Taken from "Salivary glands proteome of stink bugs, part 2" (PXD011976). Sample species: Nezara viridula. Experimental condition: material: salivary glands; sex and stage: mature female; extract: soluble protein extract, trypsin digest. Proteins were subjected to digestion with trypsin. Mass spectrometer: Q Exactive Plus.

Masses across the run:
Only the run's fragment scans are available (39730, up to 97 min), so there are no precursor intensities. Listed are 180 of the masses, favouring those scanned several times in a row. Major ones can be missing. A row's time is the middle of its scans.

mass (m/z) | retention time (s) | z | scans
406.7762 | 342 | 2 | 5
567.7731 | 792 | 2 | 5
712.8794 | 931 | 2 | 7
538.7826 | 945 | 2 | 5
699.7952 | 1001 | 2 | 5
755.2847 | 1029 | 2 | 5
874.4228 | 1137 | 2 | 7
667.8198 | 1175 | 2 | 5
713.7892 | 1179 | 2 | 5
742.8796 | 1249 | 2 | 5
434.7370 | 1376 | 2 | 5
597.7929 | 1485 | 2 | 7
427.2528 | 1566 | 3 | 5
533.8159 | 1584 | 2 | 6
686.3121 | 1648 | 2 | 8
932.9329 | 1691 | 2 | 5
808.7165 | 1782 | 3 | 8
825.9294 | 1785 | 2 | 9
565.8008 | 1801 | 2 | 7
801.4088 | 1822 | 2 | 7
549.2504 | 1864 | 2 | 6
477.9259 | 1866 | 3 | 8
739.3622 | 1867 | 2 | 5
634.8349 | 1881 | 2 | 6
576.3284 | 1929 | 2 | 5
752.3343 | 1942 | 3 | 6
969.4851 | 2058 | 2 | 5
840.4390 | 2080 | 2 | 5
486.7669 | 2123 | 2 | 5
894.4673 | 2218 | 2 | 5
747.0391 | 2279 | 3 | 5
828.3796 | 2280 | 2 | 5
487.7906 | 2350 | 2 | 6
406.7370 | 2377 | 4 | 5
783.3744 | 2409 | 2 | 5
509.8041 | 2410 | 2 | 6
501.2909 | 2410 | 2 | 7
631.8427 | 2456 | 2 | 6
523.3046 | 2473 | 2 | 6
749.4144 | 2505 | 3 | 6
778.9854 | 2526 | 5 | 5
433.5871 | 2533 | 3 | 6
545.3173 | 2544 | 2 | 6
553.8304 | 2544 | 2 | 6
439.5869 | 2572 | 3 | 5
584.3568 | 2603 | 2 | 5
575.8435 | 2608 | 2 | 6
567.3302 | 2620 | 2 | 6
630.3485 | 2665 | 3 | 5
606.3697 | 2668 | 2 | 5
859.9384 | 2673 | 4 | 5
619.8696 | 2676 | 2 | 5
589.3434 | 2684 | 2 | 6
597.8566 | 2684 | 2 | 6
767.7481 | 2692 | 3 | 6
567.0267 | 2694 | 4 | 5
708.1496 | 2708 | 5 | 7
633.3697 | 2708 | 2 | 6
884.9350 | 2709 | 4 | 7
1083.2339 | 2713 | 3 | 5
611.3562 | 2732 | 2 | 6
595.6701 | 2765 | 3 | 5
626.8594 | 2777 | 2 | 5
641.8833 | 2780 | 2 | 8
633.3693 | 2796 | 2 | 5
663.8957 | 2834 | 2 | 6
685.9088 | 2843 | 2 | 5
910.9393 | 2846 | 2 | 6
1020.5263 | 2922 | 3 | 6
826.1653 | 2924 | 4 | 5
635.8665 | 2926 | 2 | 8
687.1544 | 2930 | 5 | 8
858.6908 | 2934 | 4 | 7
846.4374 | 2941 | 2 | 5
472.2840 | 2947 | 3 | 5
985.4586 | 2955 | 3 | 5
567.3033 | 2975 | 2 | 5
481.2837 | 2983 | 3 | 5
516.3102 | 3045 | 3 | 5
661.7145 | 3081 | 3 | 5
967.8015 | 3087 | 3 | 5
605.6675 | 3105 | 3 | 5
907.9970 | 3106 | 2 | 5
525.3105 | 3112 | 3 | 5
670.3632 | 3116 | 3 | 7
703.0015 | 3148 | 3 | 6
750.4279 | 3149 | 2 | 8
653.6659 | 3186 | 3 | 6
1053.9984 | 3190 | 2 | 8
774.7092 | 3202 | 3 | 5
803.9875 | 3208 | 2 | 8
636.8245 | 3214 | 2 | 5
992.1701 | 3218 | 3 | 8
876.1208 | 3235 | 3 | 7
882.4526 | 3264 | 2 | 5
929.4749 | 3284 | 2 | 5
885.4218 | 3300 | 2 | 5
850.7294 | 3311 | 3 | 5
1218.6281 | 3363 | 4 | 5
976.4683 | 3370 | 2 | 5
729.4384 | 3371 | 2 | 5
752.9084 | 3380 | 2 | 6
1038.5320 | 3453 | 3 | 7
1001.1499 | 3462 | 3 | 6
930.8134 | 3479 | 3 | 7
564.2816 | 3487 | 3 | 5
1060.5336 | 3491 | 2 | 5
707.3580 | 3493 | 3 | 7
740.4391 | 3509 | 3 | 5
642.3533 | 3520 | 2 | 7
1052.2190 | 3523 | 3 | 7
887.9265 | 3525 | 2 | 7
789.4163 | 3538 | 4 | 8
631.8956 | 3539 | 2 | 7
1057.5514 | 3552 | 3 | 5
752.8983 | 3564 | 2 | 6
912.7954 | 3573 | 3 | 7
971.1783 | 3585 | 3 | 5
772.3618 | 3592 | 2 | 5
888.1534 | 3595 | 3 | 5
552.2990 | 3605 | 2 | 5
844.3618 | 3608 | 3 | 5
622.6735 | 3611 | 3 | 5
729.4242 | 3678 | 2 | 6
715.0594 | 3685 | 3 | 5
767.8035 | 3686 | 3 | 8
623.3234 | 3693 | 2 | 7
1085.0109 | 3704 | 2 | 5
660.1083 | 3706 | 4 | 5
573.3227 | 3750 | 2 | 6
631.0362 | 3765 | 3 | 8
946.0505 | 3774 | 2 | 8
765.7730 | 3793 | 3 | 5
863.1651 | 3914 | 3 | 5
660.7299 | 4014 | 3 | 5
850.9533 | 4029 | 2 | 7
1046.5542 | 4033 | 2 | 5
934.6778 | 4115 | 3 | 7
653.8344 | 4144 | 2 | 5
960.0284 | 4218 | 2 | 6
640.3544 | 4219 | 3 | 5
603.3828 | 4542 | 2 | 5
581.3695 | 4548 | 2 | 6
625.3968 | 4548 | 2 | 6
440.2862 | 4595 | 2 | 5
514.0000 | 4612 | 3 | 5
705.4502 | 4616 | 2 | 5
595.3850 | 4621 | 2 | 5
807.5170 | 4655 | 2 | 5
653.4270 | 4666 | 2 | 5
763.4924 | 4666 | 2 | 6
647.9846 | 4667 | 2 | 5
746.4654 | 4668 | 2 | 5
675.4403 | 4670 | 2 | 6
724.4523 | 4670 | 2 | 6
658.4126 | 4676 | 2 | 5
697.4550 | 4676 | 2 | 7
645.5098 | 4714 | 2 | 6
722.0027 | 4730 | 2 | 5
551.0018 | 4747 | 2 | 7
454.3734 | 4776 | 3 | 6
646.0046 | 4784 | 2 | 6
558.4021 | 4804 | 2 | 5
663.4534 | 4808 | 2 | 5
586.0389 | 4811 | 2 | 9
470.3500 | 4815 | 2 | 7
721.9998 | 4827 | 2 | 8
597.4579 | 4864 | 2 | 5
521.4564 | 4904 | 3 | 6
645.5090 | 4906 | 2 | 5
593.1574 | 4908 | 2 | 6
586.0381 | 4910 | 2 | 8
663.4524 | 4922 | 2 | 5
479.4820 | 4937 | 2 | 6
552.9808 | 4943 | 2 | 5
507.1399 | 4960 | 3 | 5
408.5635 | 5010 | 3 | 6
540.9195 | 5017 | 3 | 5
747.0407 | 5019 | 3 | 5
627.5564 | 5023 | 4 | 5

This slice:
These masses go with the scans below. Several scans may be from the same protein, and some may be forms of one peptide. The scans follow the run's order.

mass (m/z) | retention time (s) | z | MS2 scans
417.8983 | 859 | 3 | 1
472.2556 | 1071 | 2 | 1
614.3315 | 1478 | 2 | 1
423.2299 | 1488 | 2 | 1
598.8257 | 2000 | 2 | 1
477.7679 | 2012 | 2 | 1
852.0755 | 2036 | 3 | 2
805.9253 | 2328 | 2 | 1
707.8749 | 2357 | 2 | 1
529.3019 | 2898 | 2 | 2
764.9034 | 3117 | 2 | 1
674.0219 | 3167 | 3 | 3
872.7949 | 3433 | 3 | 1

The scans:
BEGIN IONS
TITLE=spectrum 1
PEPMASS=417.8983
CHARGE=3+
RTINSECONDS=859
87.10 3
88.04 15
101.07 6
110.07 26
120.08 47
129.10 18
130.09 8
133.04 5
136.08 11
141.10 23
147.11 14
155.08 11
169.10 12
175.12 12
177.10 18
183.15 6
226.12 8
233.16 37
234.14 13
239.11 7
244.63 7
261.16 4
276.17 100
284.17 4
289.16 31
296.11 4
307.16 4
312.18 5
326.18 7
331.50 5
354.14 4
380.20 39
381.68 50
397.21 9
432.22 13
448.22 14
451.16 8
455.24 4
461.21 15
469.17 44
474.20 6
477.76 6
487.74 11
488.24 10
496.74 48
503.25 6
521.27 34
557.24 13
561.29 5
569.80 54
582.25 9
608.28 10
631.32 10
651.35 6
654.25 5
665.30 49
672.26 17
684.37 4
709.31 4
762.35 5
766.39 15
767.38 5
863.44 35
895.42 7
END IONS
Candidate: LPSNRPVPDTR, probability 99%
From: Uncharacterized protein (NEZAVI_LOCUS15064, A0A9P0HSG1)
Assignments: 175.12: y(1) +R, 276.17: y(2) +T, 488.24: y(4) +PD, 244.63: y(4)++, 684.37: y(6) +PV, 477.76: y(8)++ +NR, 521.27: y(9)++ +S, 569.80: y(10)++ +P, 380.20: y(10)+++, 561.29: y(10)-NH3++, 183.15: a(2), 651.35: int(PSNRPV), 88.04: imm(D)

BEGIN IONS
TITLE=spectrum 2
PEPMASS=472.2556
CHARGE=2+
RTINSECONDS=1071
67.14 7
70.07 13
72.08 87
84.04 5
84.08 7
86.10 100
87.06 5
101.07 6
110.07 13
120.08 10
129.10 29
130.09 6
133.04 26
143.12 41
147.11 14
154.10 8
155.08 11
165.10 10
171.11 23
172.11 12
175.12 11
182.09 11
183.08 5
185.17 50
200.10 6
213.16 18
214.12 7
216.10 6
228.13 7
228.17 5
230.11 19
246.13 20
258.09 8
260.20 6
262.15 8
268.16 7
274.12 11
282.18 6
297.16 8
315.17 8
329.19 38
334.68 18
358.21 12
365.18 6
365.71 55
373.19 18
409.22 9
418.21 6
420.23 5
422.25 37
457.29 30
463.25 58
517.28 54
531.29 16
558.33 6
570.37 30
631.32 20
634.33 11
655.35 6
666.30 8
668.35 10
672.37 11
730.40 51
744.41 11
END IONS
Candidate: QAINPC(cam)IK, probability 99%
From: Iron-binding zinc finger CDGSH type domain-containing protein (NEZAVI_LOCUS13911, A0A9P0HN64)
Assignments: 147.11: y(1) +K, 260.20: y(2) +I, 420.23: y(3) +C(cam), 517.28: y(4) +P, 631.32: y(5) +N, 744.41: y(6) +I, 200.10: b(2) +QA, 129.10: y(1)-H2O, 130.09: y(1)-NH3, 182.09: b(2)-H2O, 183.08: b(2)-NH3, 409.22: b(4)-H2O, 666.30: b(6)-H2O, 101.07: a(1), 172.11: a(2), 463.25: p-H2O++, 70.07: imm(P), 84.04: imm(Q-NH3), 84.08: imm(K-NH3), 86.10: imm(L/I), 87.06: imm(N), 133.04: imm(C(cam))
Probably co-isolated: VLC(cam)LKPGR, charge 2, m/z 471.78; its peaks: 175.12: y(1), 213.16: b(2), 329.19: y(3), 373.19: b(3), 457.29: y(4), 570.37: y(5), 730.40: y(6)

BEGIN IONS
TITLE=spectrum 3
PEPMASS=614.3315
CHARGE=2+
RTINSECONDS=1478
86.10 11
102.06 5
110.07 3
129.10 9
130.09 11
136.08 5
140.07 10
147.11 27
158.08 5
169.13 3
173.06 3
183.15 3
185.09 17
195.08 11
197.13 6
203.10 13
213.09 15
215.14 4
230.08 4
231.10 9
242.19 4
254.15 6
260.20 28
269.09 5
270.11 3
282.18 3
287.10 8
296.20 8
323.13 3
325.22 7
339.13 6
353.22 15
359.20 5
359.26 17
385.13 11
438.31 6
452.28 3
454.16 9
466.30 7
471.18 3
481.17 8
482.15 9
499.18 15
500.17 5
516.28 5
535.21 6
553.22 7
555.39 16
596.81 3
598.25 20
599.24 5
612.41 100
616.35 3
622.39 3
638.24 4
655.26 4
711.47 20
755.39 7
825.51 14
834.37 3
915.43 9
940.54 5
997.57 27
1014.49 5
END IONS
Candidate: ETGDNVGPVVIK, probability 99%
From: Iron-binding zinc finger CDGSH type domain-containing protein (NEZAVI_LOCUS13911, A0A9P0HN64)
Assignments: 147.11: y(1) +K, 260.20: y(2) +I, 359.26: y(3) +V, 555.39: y(5) +PV, 612.41: y(6) +G, 711.47: y(7) +V, 825.51: y(8) +N, 940.54: y(9) +D, 997.57: y(10) +G, 231.10: b(2) +ET, 129.10: y(1)-H2O, 130.09: y(1)-NH3, 242.19: y(2)-H2O, 213.09: b(2)-H2O, 270.11: b(3)-H2O, 385.13: b(4)-H2O, 499.18: b(5)-H2O, 500.17: b(5)-NH3, 598.25: b(6)-H2O, 655.26: b(7)-H2O, 102.06: a(1), 203.10: a(2), 169.13: int(PV-CO), 173.06: int(GD), 197.13: int(PV), 230.08: int(DN), 254.15: int(VGP), 287.10: int(GDN), 296.20: int(PVV), 353.22: int(VGPV), 86.10: imm(L/I)

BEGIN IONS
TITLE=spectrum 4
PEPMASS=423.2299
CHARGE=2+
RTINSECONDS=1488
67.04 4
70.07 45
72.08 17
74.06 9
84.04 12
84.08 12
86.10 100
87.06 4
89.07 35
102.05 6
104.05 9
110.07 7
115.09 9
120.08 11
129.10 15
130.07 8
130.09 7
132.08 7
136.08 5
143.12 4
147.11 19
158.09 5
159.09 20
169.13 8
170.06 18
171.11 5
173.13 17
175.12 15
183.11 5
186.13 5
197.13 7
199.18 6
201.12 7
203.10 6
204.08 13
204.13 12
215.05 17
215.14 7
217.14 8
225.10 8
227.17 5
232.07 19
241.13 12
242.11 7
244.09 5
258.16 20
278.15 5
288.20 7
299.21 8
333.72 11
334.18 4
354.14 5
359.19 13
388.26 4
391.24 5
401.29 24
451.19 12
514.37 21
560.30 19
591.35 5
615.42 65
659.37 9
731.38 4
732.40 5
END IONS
Candidate: WVGDALGK, probability 99%
From: Chloride channel protein (NEZAVI_LOCUS5206, A0A9P0EGQ2)
Assignments: 147.11: y(1) +K, 204.13: y(2) +G, 388.26: y(4) +AL, 560.30: y(6) +GD, 659.37: y(7) +V, 129.10: y(1)-H2O, 130.09: y(1)-NH3, 299.21: y(3)-H2O, 258.16: a(2), 244.09: int(GDA), 72.08: imm(V), 84.08: imm(K-NH3), 86.10: imm(L/I), 159.09: imm(W)

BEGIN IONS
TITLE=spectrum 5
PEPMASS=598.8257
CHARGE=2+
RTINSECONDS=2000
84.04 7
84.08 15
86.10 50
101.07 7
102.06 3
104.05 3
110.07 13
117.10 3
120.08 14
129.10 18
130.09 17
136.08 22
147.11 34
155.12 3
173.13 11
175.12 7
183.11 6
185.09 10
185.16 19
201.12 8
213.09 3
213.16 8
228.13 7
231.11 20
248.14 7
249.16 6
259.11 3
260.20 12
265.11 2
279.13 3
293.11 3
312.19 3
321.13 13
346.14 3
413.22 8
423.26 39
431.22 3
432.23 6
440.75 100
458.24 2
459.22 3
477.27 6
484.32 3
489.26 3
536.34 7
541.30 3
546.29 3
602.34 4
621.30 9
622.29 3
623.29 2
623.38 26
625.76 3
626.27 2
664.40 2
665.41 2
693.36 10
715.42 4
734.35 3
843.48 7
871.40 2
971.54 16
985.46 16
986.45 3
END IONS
Candidate: not identified

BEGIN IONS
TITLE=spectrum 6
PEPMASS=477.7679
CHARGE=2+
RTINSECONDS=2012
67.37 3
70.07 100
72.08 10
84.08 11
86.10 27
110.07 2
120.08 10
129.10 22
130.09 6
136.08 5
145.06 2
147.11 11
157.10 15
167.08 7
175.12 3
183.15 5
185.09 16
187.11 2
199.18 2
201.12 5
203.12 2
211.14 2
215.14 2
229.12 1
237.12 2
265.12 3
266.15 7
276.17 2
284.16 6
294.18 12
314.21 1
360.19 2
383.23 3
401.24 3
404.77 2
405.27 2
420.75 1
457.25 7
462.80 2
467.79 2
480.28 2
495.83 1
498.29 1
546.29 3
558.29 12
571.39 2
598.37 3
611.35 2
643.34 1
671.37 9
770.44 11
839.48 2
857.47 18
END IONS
Candidate: PSVITYFK, probability 99%
From: Complex I-15 kDa (NEZAVI_LOCUS4467, A0A9P0H4J5)
Assignments: 147.11: y(1) +K, 294.18: y(2) +F, 457.25: y(3) +Y, 558.29: y(4) +T, 671.37: y(5) +I, 770.44: y(6) +V, 857.47: y(7) +S, 185.09: b(2) +PS, 284.16: b(3) +V, 498.29: b(5) +IT, 129.10: y(1)-H2O, 130.09: y(1)-NH3, 276.17: y(2)-H2O, 167.08: b(2)-H2O, 266.15: b(3)-H2O, 480.28: b(5)-H2O, 643.34: b(6)-H2O, 157.10: a(2), 187.11: int(SV), 215.14: int(IT), 237.12: int(TY-CO), 265.12: int(TY), 314.21: int(VIT), 401.24: int(SVIT), 70.07: imm(P), 72.08: imm(V), 84.08: imm(K-NH3), 86.10: imm(L/I), 120.08: imm(F), 136.08: imm(Y)

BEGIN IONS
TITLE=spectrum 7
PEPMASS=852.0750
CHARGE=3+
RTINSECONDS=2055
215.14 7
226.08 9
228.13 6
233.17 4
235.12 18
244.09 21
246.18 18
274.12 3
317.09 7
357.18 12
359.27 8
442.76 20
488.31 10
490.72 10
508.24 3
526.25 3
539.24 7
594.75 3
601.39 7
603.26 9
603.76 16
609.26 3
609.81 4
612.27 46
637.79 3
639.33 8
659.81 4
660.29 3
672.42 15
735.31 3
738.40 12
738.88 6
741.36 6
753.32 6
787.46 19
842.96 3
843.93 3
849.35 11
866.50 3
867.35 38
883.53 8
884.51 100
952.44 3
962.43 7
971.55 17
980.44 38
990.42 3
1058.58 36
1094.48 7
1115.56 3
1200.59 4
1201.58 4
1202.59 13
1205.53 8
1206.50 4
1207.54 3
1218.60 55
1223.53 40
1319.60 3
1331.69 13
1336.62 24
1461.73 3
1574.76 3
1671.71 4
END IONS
Candidate: unassigned
Several fragments fit a peptide of similar m/z: HPSATDGSNINEIC(cam)SSPNALEIVK, charge 3, m/z 851.75; its peaks: 235.12: b(2), 246.18: y(2), 359.27: y(3), 488.31: y(4), 601.39: y(5), 609.26: b(6), 672.42: y(6), 753.32: b(8), 867.35: b(9), 883.53: y(8), 980.44: b(10), 1094.48: b(11), 1223.53: b(12), 1336.62: b(13)

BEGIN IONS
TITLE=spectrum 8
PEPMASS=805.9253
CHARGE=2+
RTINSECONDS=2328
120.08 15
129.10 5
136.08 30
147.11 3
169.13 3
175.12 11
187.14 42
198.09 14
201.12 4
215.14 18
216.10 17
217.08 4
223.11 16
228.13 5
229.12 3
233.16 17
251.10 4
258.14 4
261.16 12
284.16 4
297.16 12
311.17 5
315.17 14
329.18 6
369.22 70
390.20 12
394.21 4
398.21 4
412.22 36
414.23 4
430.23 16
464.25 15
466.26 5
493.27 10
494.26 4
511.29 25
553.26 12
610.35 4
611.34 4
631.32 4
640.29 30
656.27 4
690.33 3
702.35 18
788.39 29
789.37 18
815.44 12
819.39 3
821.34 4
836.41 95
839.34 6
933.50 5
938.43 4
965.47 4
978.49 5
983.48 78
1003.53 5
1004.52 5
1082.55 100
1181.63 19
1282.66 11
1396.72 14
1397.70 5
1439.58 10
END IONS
Candidate: TLNTVVFPVSYNEK, probability 99%
From: N-terminal methionine N(alpha)-acetyltransferase NatE (NEZAVI_LOCUS10148, A0A9P0HER7)
Assignments: 147.11: y(1) +K, 390.20: y(3) +NE, 553.26: y(4) +Y, 640.29: y(5) +S, 836.41: y(7) +PV, 983.48: y(8) +F, 1082.55: y(9) +V, 1282.66: y(11) +TV, 215.14: b(2) +TL, 329.18: b(3) +N, 430.23: b(4) +T, 129.10: y(1)-H2O, 258.14: y(2)-H2O, 819.39: y(7)-NH3, 965.47: y(8)-H2O, 311.17: b(3)-H2O, 412.22: b(4)-H2O, 511.29: b(5)-H2O, 611.34: b(6)-NH3, 187.14: a(2), 198.09: int(NT-H2O), 201.12: int(TV), 216.10: int(NT), 223.11: int(SY-CO), 228.13: int(LN), 251.10: int(SY), 284.16: int(PVS), 297.16: int(NTV-H2O), 315.17: int(NTV), 414.23: int(NTVV), 120.08: imm(F), 136.08: imm(Y)

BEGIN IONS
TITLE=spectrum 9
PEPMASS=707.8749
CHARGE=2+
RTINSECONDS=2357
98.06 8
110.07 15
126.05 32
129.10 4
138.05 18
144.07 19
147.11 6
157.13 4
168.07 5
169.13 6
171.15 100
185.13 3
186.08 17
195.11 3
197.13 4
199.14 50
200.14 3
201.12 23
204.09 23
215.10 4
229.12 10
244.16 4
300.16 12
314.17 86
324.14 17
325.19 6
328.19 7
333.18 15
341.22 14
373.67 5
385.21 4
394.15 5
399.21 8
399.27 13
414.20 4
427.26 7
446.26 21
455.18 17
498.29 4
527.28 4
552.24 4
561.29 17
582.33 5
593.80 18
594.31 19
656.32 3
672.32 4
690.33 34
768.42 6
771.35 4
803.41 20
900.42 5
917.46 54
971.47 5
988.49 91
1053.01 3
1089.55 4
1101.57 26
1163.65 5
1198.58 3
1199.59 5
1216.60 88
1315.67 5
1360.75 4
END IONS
Candidate: VVDIANIEDLGEK, probability 99%
From: Iron-binding zinc finger CDGSH type domain-containing protein (NEZAVI_LOCUS13911, A0A9P0HN64)
Assignments: 147.11: y(1) +K, 333.18: y(3) +GE, 446.26: y(4) +L, 561.29: y(5) +D, 690.33: y(6) +E, 803.41: y(7) +I, 917.46: y(8) +N, 988.49: y(9) +A, 1101.57: y(10) +I, 1216.60: y(11) +D, 1315.67: y(12) +V, 199.14: b(2) +VV, 314.17: b(3) +D, 427.26: b(4) +I, 498.29: b(5) +A, 129.10: y(1)-H2O, 672.32: y(6)-H2O, 900.42: y(8)-NH3, 971.47: y(9)-NH3, 1198.58: y(11)-H2O, 1199.59: y(11)-NH3, 171.15: a(2), 157.13: int(IA-CO), 185.13: int(IA), 201.12: int(DI-CO), 215.10: int(VD), 229.12: int(DI), 300.16: int(DIA), 328.19: int(VDI), 414.20: int(DIAN)

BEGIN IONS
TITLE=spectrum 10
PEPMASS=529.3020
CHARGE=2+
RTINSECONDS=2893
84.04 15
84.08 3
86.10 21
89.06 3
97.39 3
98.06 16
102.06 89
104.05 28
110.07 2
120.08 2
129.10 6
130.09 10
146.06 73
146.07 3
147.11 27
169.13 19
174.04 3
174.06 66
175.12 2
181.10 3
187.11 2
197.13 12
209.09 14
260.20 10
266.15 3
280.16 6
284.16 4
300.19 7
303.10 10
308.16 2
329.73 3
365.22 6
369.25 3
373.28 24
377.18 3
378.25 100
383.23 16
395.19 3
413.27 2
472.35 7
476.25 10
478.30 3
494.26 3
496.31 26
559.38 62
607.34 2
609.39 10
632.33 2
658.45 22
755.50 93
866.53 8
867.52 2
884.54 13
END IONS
Candidate: (ac)-MEPVSVLIK, probability 99%
From: Iron-binding zinc finger CDGSH type domain-containing protein (NEZAVI_LOCUS13911, A0A9P0HN64)
Assignments: 147.11: y(1) +K, 260.20: y(2) +I, 373.28: y(3) +L, 472.35: y(4) +V, 559.38: y(5) +S, 658.45: y(6) +V, 329.73: y(6)++, 755.50: y(7) +P, 378.25: y(7)++, 884.54: y(8) +E, 174.06: b(1) +(ac)-M, 303.10: b(2) +E, 129.10: y(1)-H2O, 130.09: y(1)-NH3, 369.25: y(7)-H2O++, 866.53: y(8)-H2O, 867.52: y(8)-NH3, 146.06: a(1), 169.13: int(PV-CO), 187.11: int(VS), 197.13: int(PV), 266.15: int(PVS-H2O), 284.16: int(PVS), 300.19: int(SVL), 383.23: int(PVSV), 496.31: int(PVSVL), 609.39: int(PVSVLI), 84.04: imm(E-H2O), 84.08: imm(K-NH3), 86.10: imm(L/I), 102.06: imm(E), 104.05: imm(M)

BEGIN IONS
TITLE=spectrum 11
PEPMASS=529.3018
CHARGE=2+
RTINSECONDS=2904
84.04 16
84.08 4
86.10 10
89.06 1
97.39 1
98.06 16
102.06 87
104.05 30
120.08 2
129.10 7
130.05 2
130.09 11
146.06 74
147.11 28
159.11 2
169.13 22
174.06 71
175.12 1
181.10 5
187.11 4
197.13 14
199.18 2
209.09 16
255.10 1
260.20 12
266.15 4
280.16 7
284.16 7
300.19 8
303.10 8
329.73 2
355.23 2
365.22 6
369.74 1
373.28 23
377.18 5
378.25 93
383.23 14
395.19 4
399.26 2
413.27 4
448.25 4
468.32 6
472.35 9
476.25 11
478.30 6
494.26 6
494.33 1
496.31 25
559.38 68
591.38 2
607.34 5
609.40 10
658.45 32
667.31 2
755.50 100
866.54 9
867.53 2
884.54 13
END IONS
Same precursor as scan 10 and at about the same time. The peaks in common include scan 10's y(3), y(4), y(5), y(6), y(6)++, y(7), y(7)++ and y(8).
Candidate: (ac)-MEPVSVLIK, probability 99%
From: Iron-binding zinc finger CDGSH type domain-containing protein (NEZAVI_LOCUS13911, A0A9P0HN64)
Assignments: 147.11: y(1) +K, 260.20: y(2) +I, 373.28: y(3) +L, 472.35: y(4) +V, 559.38: y(5) +S, 658.45: y(6) +V, 329.73: y(6)++, 755.50: y(7) +P, 378.25: y(7)++, 884.54: y(8) +E, 174.06: b(1) +(ac)-M, 303.10: b(2) +E, 129.10: y(1)-H2O, 130.09: y(1)-NH3, 369.74: y(7)-NH3++, 866.54: y(8)-H2O, 667.31: b(6)-H2O, 146.06: a(1), 159.11: int(VS-CO), 169.13: int(PV-CO), 187.11: int(VS), 197.13: int(PV), 266.15: int(PVS-H2O), 284.16: int(PVS), 300.19: int(SVL), 383.23: int(PVSV), 399.26: int(VSVL), 413.27: int(SVLI), 496.31: int(PVSVL), 609.40: int(PVSVLI), 84.04: imm(E-H2O), 84.08: imm(K-NH3), 86.10: imm(L/I), 102.06: imm(E), 104.05: imm(M)

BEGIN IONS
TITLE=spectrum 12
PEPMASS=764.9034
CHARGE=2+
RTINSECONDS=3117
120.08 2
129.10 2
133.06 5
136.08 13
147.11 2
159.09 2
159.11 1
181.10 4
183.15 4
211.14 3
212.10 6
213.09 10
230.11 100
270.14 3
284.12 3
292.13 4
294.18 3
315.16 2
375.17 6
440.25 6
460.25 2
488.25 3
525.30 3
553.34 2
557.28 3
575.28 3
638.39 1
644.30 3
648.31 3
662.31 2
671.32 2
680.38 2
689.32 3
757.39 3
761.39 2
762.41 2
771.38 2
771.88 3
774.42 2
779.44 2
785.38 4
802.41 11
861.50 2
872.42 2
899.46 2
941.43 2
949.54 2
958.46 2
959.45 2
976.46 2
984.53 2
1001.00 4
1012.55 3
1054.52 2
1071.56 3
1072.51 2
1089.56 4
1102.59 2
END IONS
Candidate: SSIPNYLSNLPIPN, probability 90%
From: Iron-binding zinc finger CDGSH type domain-containing protein (NEZAVI_LOCUS13911, A0A9P0HN64)
Assignments: 133.06: y(1) +N, 230.11: y(2) +P, 440.25: y(4) +PI, 553.34: y(5) +L, 662.31: b(6), 1089.56: b(10), 212.10: y(2)-H2O, 213.09: y(2)-NH3, 1012.55: y(9)-H2O, 270.14: b(3)-H2O, 644.30: b(6)-H2O, 757.39: b(7)-H2O, 958.46: b(9)-H2O, 959.45: b(9)-NH3, 1071.56: b(10)-H2O, 183.15: int(IP-CO), 211.14: int(IP), 315.16: int(LSN), 375.17: int(PNY), 488.25: int(IPNY), 575.28: int(PNYLS), 689.32: int(PNYLSN), 136.08: imm(Y)

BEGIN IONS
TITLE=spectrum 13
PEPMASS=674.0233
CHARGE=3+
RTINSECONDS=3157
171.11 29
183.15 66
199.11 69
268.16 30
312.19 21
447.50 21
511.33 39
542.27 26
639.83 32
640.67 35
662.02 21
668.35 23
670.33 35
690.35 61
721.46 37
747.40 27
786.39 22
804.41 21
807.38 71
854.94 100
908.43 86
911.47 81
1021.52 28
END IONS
Candidate: TPLTDLTGSILTHQYFGR, probability 99%
From: Complex I-15 kDa (NEZAVI_LOCUS4467, A0A9P0H4J5)
Assignments: 542.27: y(4), 670.33: y(5) +Q, 807.38: y(6) +H, 908.43: y(7) +T, 1021.52: y(8) +L, 639.83: y(11)++ +GSI, 690.35: y(12)++ +T, 804.41: y(14)++ +DL, 854.94: y(15)++ +T, 911.47: y(16)++ +L, 199.11: b(2) +TP, 312.19: b(3) +L, 171.11: a(2), 668.35: p-NH3+++

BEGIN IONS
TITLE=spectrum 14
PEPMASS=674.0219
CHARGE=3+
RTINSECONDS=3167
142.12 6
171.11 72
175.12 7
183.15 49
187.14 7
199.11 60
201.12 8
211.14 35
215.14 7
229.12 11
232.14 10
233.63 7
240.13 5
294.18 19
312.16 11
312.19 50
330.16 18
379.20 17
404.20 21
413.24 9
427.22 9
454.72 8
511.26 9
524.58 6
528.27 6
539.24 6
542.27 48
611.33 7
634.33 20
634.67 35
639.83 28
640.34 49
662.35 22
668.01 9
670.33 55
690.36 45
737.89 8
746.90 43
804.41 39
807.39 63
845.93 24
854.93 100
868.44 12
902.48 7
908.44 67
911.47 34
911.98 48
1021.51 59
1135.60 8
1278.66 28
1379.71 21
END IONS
The same precursor as scan 13 and at about the same time. The peaks in common include that scan's y(6), y(7), y(8), y(11)++, y(12)++, y(14)++, y(15)++ and y(16)++.
Candidate: TPLTDLTGSILTHQYFGR, probability 99%
From: Complex I-15 kDa (NEZAVI_LOCUS4467, A0A9P0H4J5)
Assignments: 175.12: y(1) +R, 232.14: y(2) +G, 379.20: y(3) +F, 542.27: y(4) +Y, 670.33: y(5) +Q, 807.39: y(6) +H, 404.20: y(6)++, 908.44: y(7) +T, 454.72: y(7)++, 1021.51: y(8) +L, 511.26: y(8)++, 611.33: y(10)++ +SI, 1278.66: y(11) +G, 639.83: y(11)++, 1379.71: y(12) +T, 690.36: y(12)++, 746.90: y(13)++ +L, 804.41: y(14)++ +D, 854.93: y(15)++ +T, 911.47: y(16)++ +L, 640.34: y(17)+++ +P, 199.11: b(2) +TP, 312.19: b(3) +L, 413.24: b(4) +T, 528.27: b(5) +D, 737.89: y(13)-H2O++, 845.93: y(15)-H2O++, 902.48: y(16)-H2O++, 294.18: b(3)-H2O, 868.44: b(9)-H2O, 171.11: a(2), 668.01: p-H2O+++, 183.15: int(PL-CO), 187.14: int(LT-CO), 201.12: int(SI), 211.14: int(PL), 215.14: int(LT), 229.12: int(DL), 427.22: int(PLTD), 911.98: y(16)++ iso1

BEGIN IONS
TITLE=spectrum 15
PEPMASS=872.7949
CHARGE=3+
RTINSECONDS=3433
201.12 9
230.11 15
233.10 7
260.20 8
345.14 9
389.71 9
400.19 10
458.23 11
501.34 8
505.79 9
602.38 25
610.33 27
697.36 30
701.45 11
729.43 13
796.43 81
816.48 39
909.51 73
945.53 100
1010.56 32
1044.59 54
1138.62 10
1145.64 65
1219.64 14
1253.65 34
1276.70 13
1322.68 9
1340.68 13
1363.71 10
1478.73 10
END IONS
Candidate: RNEPLSVLTQDSMTVEDVTQLLK, probability 90%
From: Chloride channel protein (NEZAVI_LOCUS5206, A0A9P0EGQ2)
Assignments: 260.20: y(2) +LK, 501.34: y(4) +QL, 602.38: y(5) +T, 701.45: y(6) +V, 816.48: y(7) +D, 945.53: y(8) +E, 1044.59: y(9) +V, 1145.64: y(10) +T, 1363.71: y(12) +SM, 1478.73: y(13) +D, 400.19: b(3) +RNE, 610.33: b(5) +PL, 697.36: b(6) +S, 796.43: b(7) +V, 909.51: b(8) +L, 1010.56: b(9) +T, 505.79: b(9)++, 1138.62: b(10) +Q, 1253.65: b(11) +D, 1340.68: b(12) +S, 389.71: b(7)-H2O++, 1322.68: b(12)-H2O, 201.12: int(LS), 230.11: int(TQ), 233.10: int(MT), 345.14: int(TQD), 458.23: int(LTQD)

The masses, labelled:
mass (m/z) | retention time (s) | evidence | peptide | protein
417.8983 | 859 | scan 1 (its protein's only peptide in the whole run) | LPSNRPVPDTR | Uncharacterized protein (A0A9P0HSG1) (rests on one peptide)
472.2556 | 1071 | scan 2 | QAINPC(cam)IK | Iron-binding zinc finger CDGSH type domain-containing protein (A0A9P0HN64)
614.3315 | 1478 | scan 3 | ETGDNVGPVVIK | Iron-binding zinc finger CDGSH type domain-containing protein (A0A9P0HN64)
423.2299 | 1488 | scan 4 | WVGDALGK | Chloride channel protein (A0A9P0EGQ2)
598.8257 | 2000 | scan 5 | unknown | -
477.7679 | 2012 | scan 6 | PSVITYFK | Complex I-15 kDa (A0A9P0H4J5)
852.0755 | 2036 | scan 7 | unknown | -
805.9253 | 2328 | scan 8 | TLNTVVFPVSYNEK | N-terminal methionine N(alpha)-acetyltransferase NatE (A0A9P0HER7)
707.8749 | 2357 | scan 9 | VVDIANIEDLGEK | Iron-binding zinc finger CDGSH type domain-containing protein (A0A9P0HN64)
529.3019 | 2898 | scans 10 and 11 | (ac)-MEPVSVLIK | Iron-binding zinc finger CDGSH type domain-containing protein (A0A9P0HN64)
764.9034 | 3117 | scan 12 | SSIPNYLSNLPIPN | Iron-binding zinc finger CDGSH type domain-containing protein (A0A9P0HN64)
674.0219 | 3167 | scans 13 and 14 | TPLTDLTGSILTHQYFGR | Complex I-15 kDa (A0A9P0H4J5)
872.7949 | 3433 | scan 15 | RNEPLSVLTQDSMTVEDVTQLLK | Chloride channel protein (A0A9P0EGQ2)

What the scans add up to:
- Scans 2, 3, 9, 10, 11 and 12: 5 peptides of Iron-binding zinc finger CDGSH type domain-containing protein (NEZAVI_LOCUS13911, A0A9P0HN64). These scans cover residues 1-23, 61-68, 74-86 and 111-122 of its 127 residues.
- Scans 4 and 15: 2 peptides of Chloride channel protein (NEZAVI_LOCUS5206, A0A9P0EGQ2). These scans cover residues 599-606 and 642-664 of its 798 residues.
- Scans 6, 13 and 14: 2 peptides of Complex I-15 kDa (NEZAVI_LOCUS4467, A0A9P0H4J5). These scans cover residues 91-116 of its 185 residues.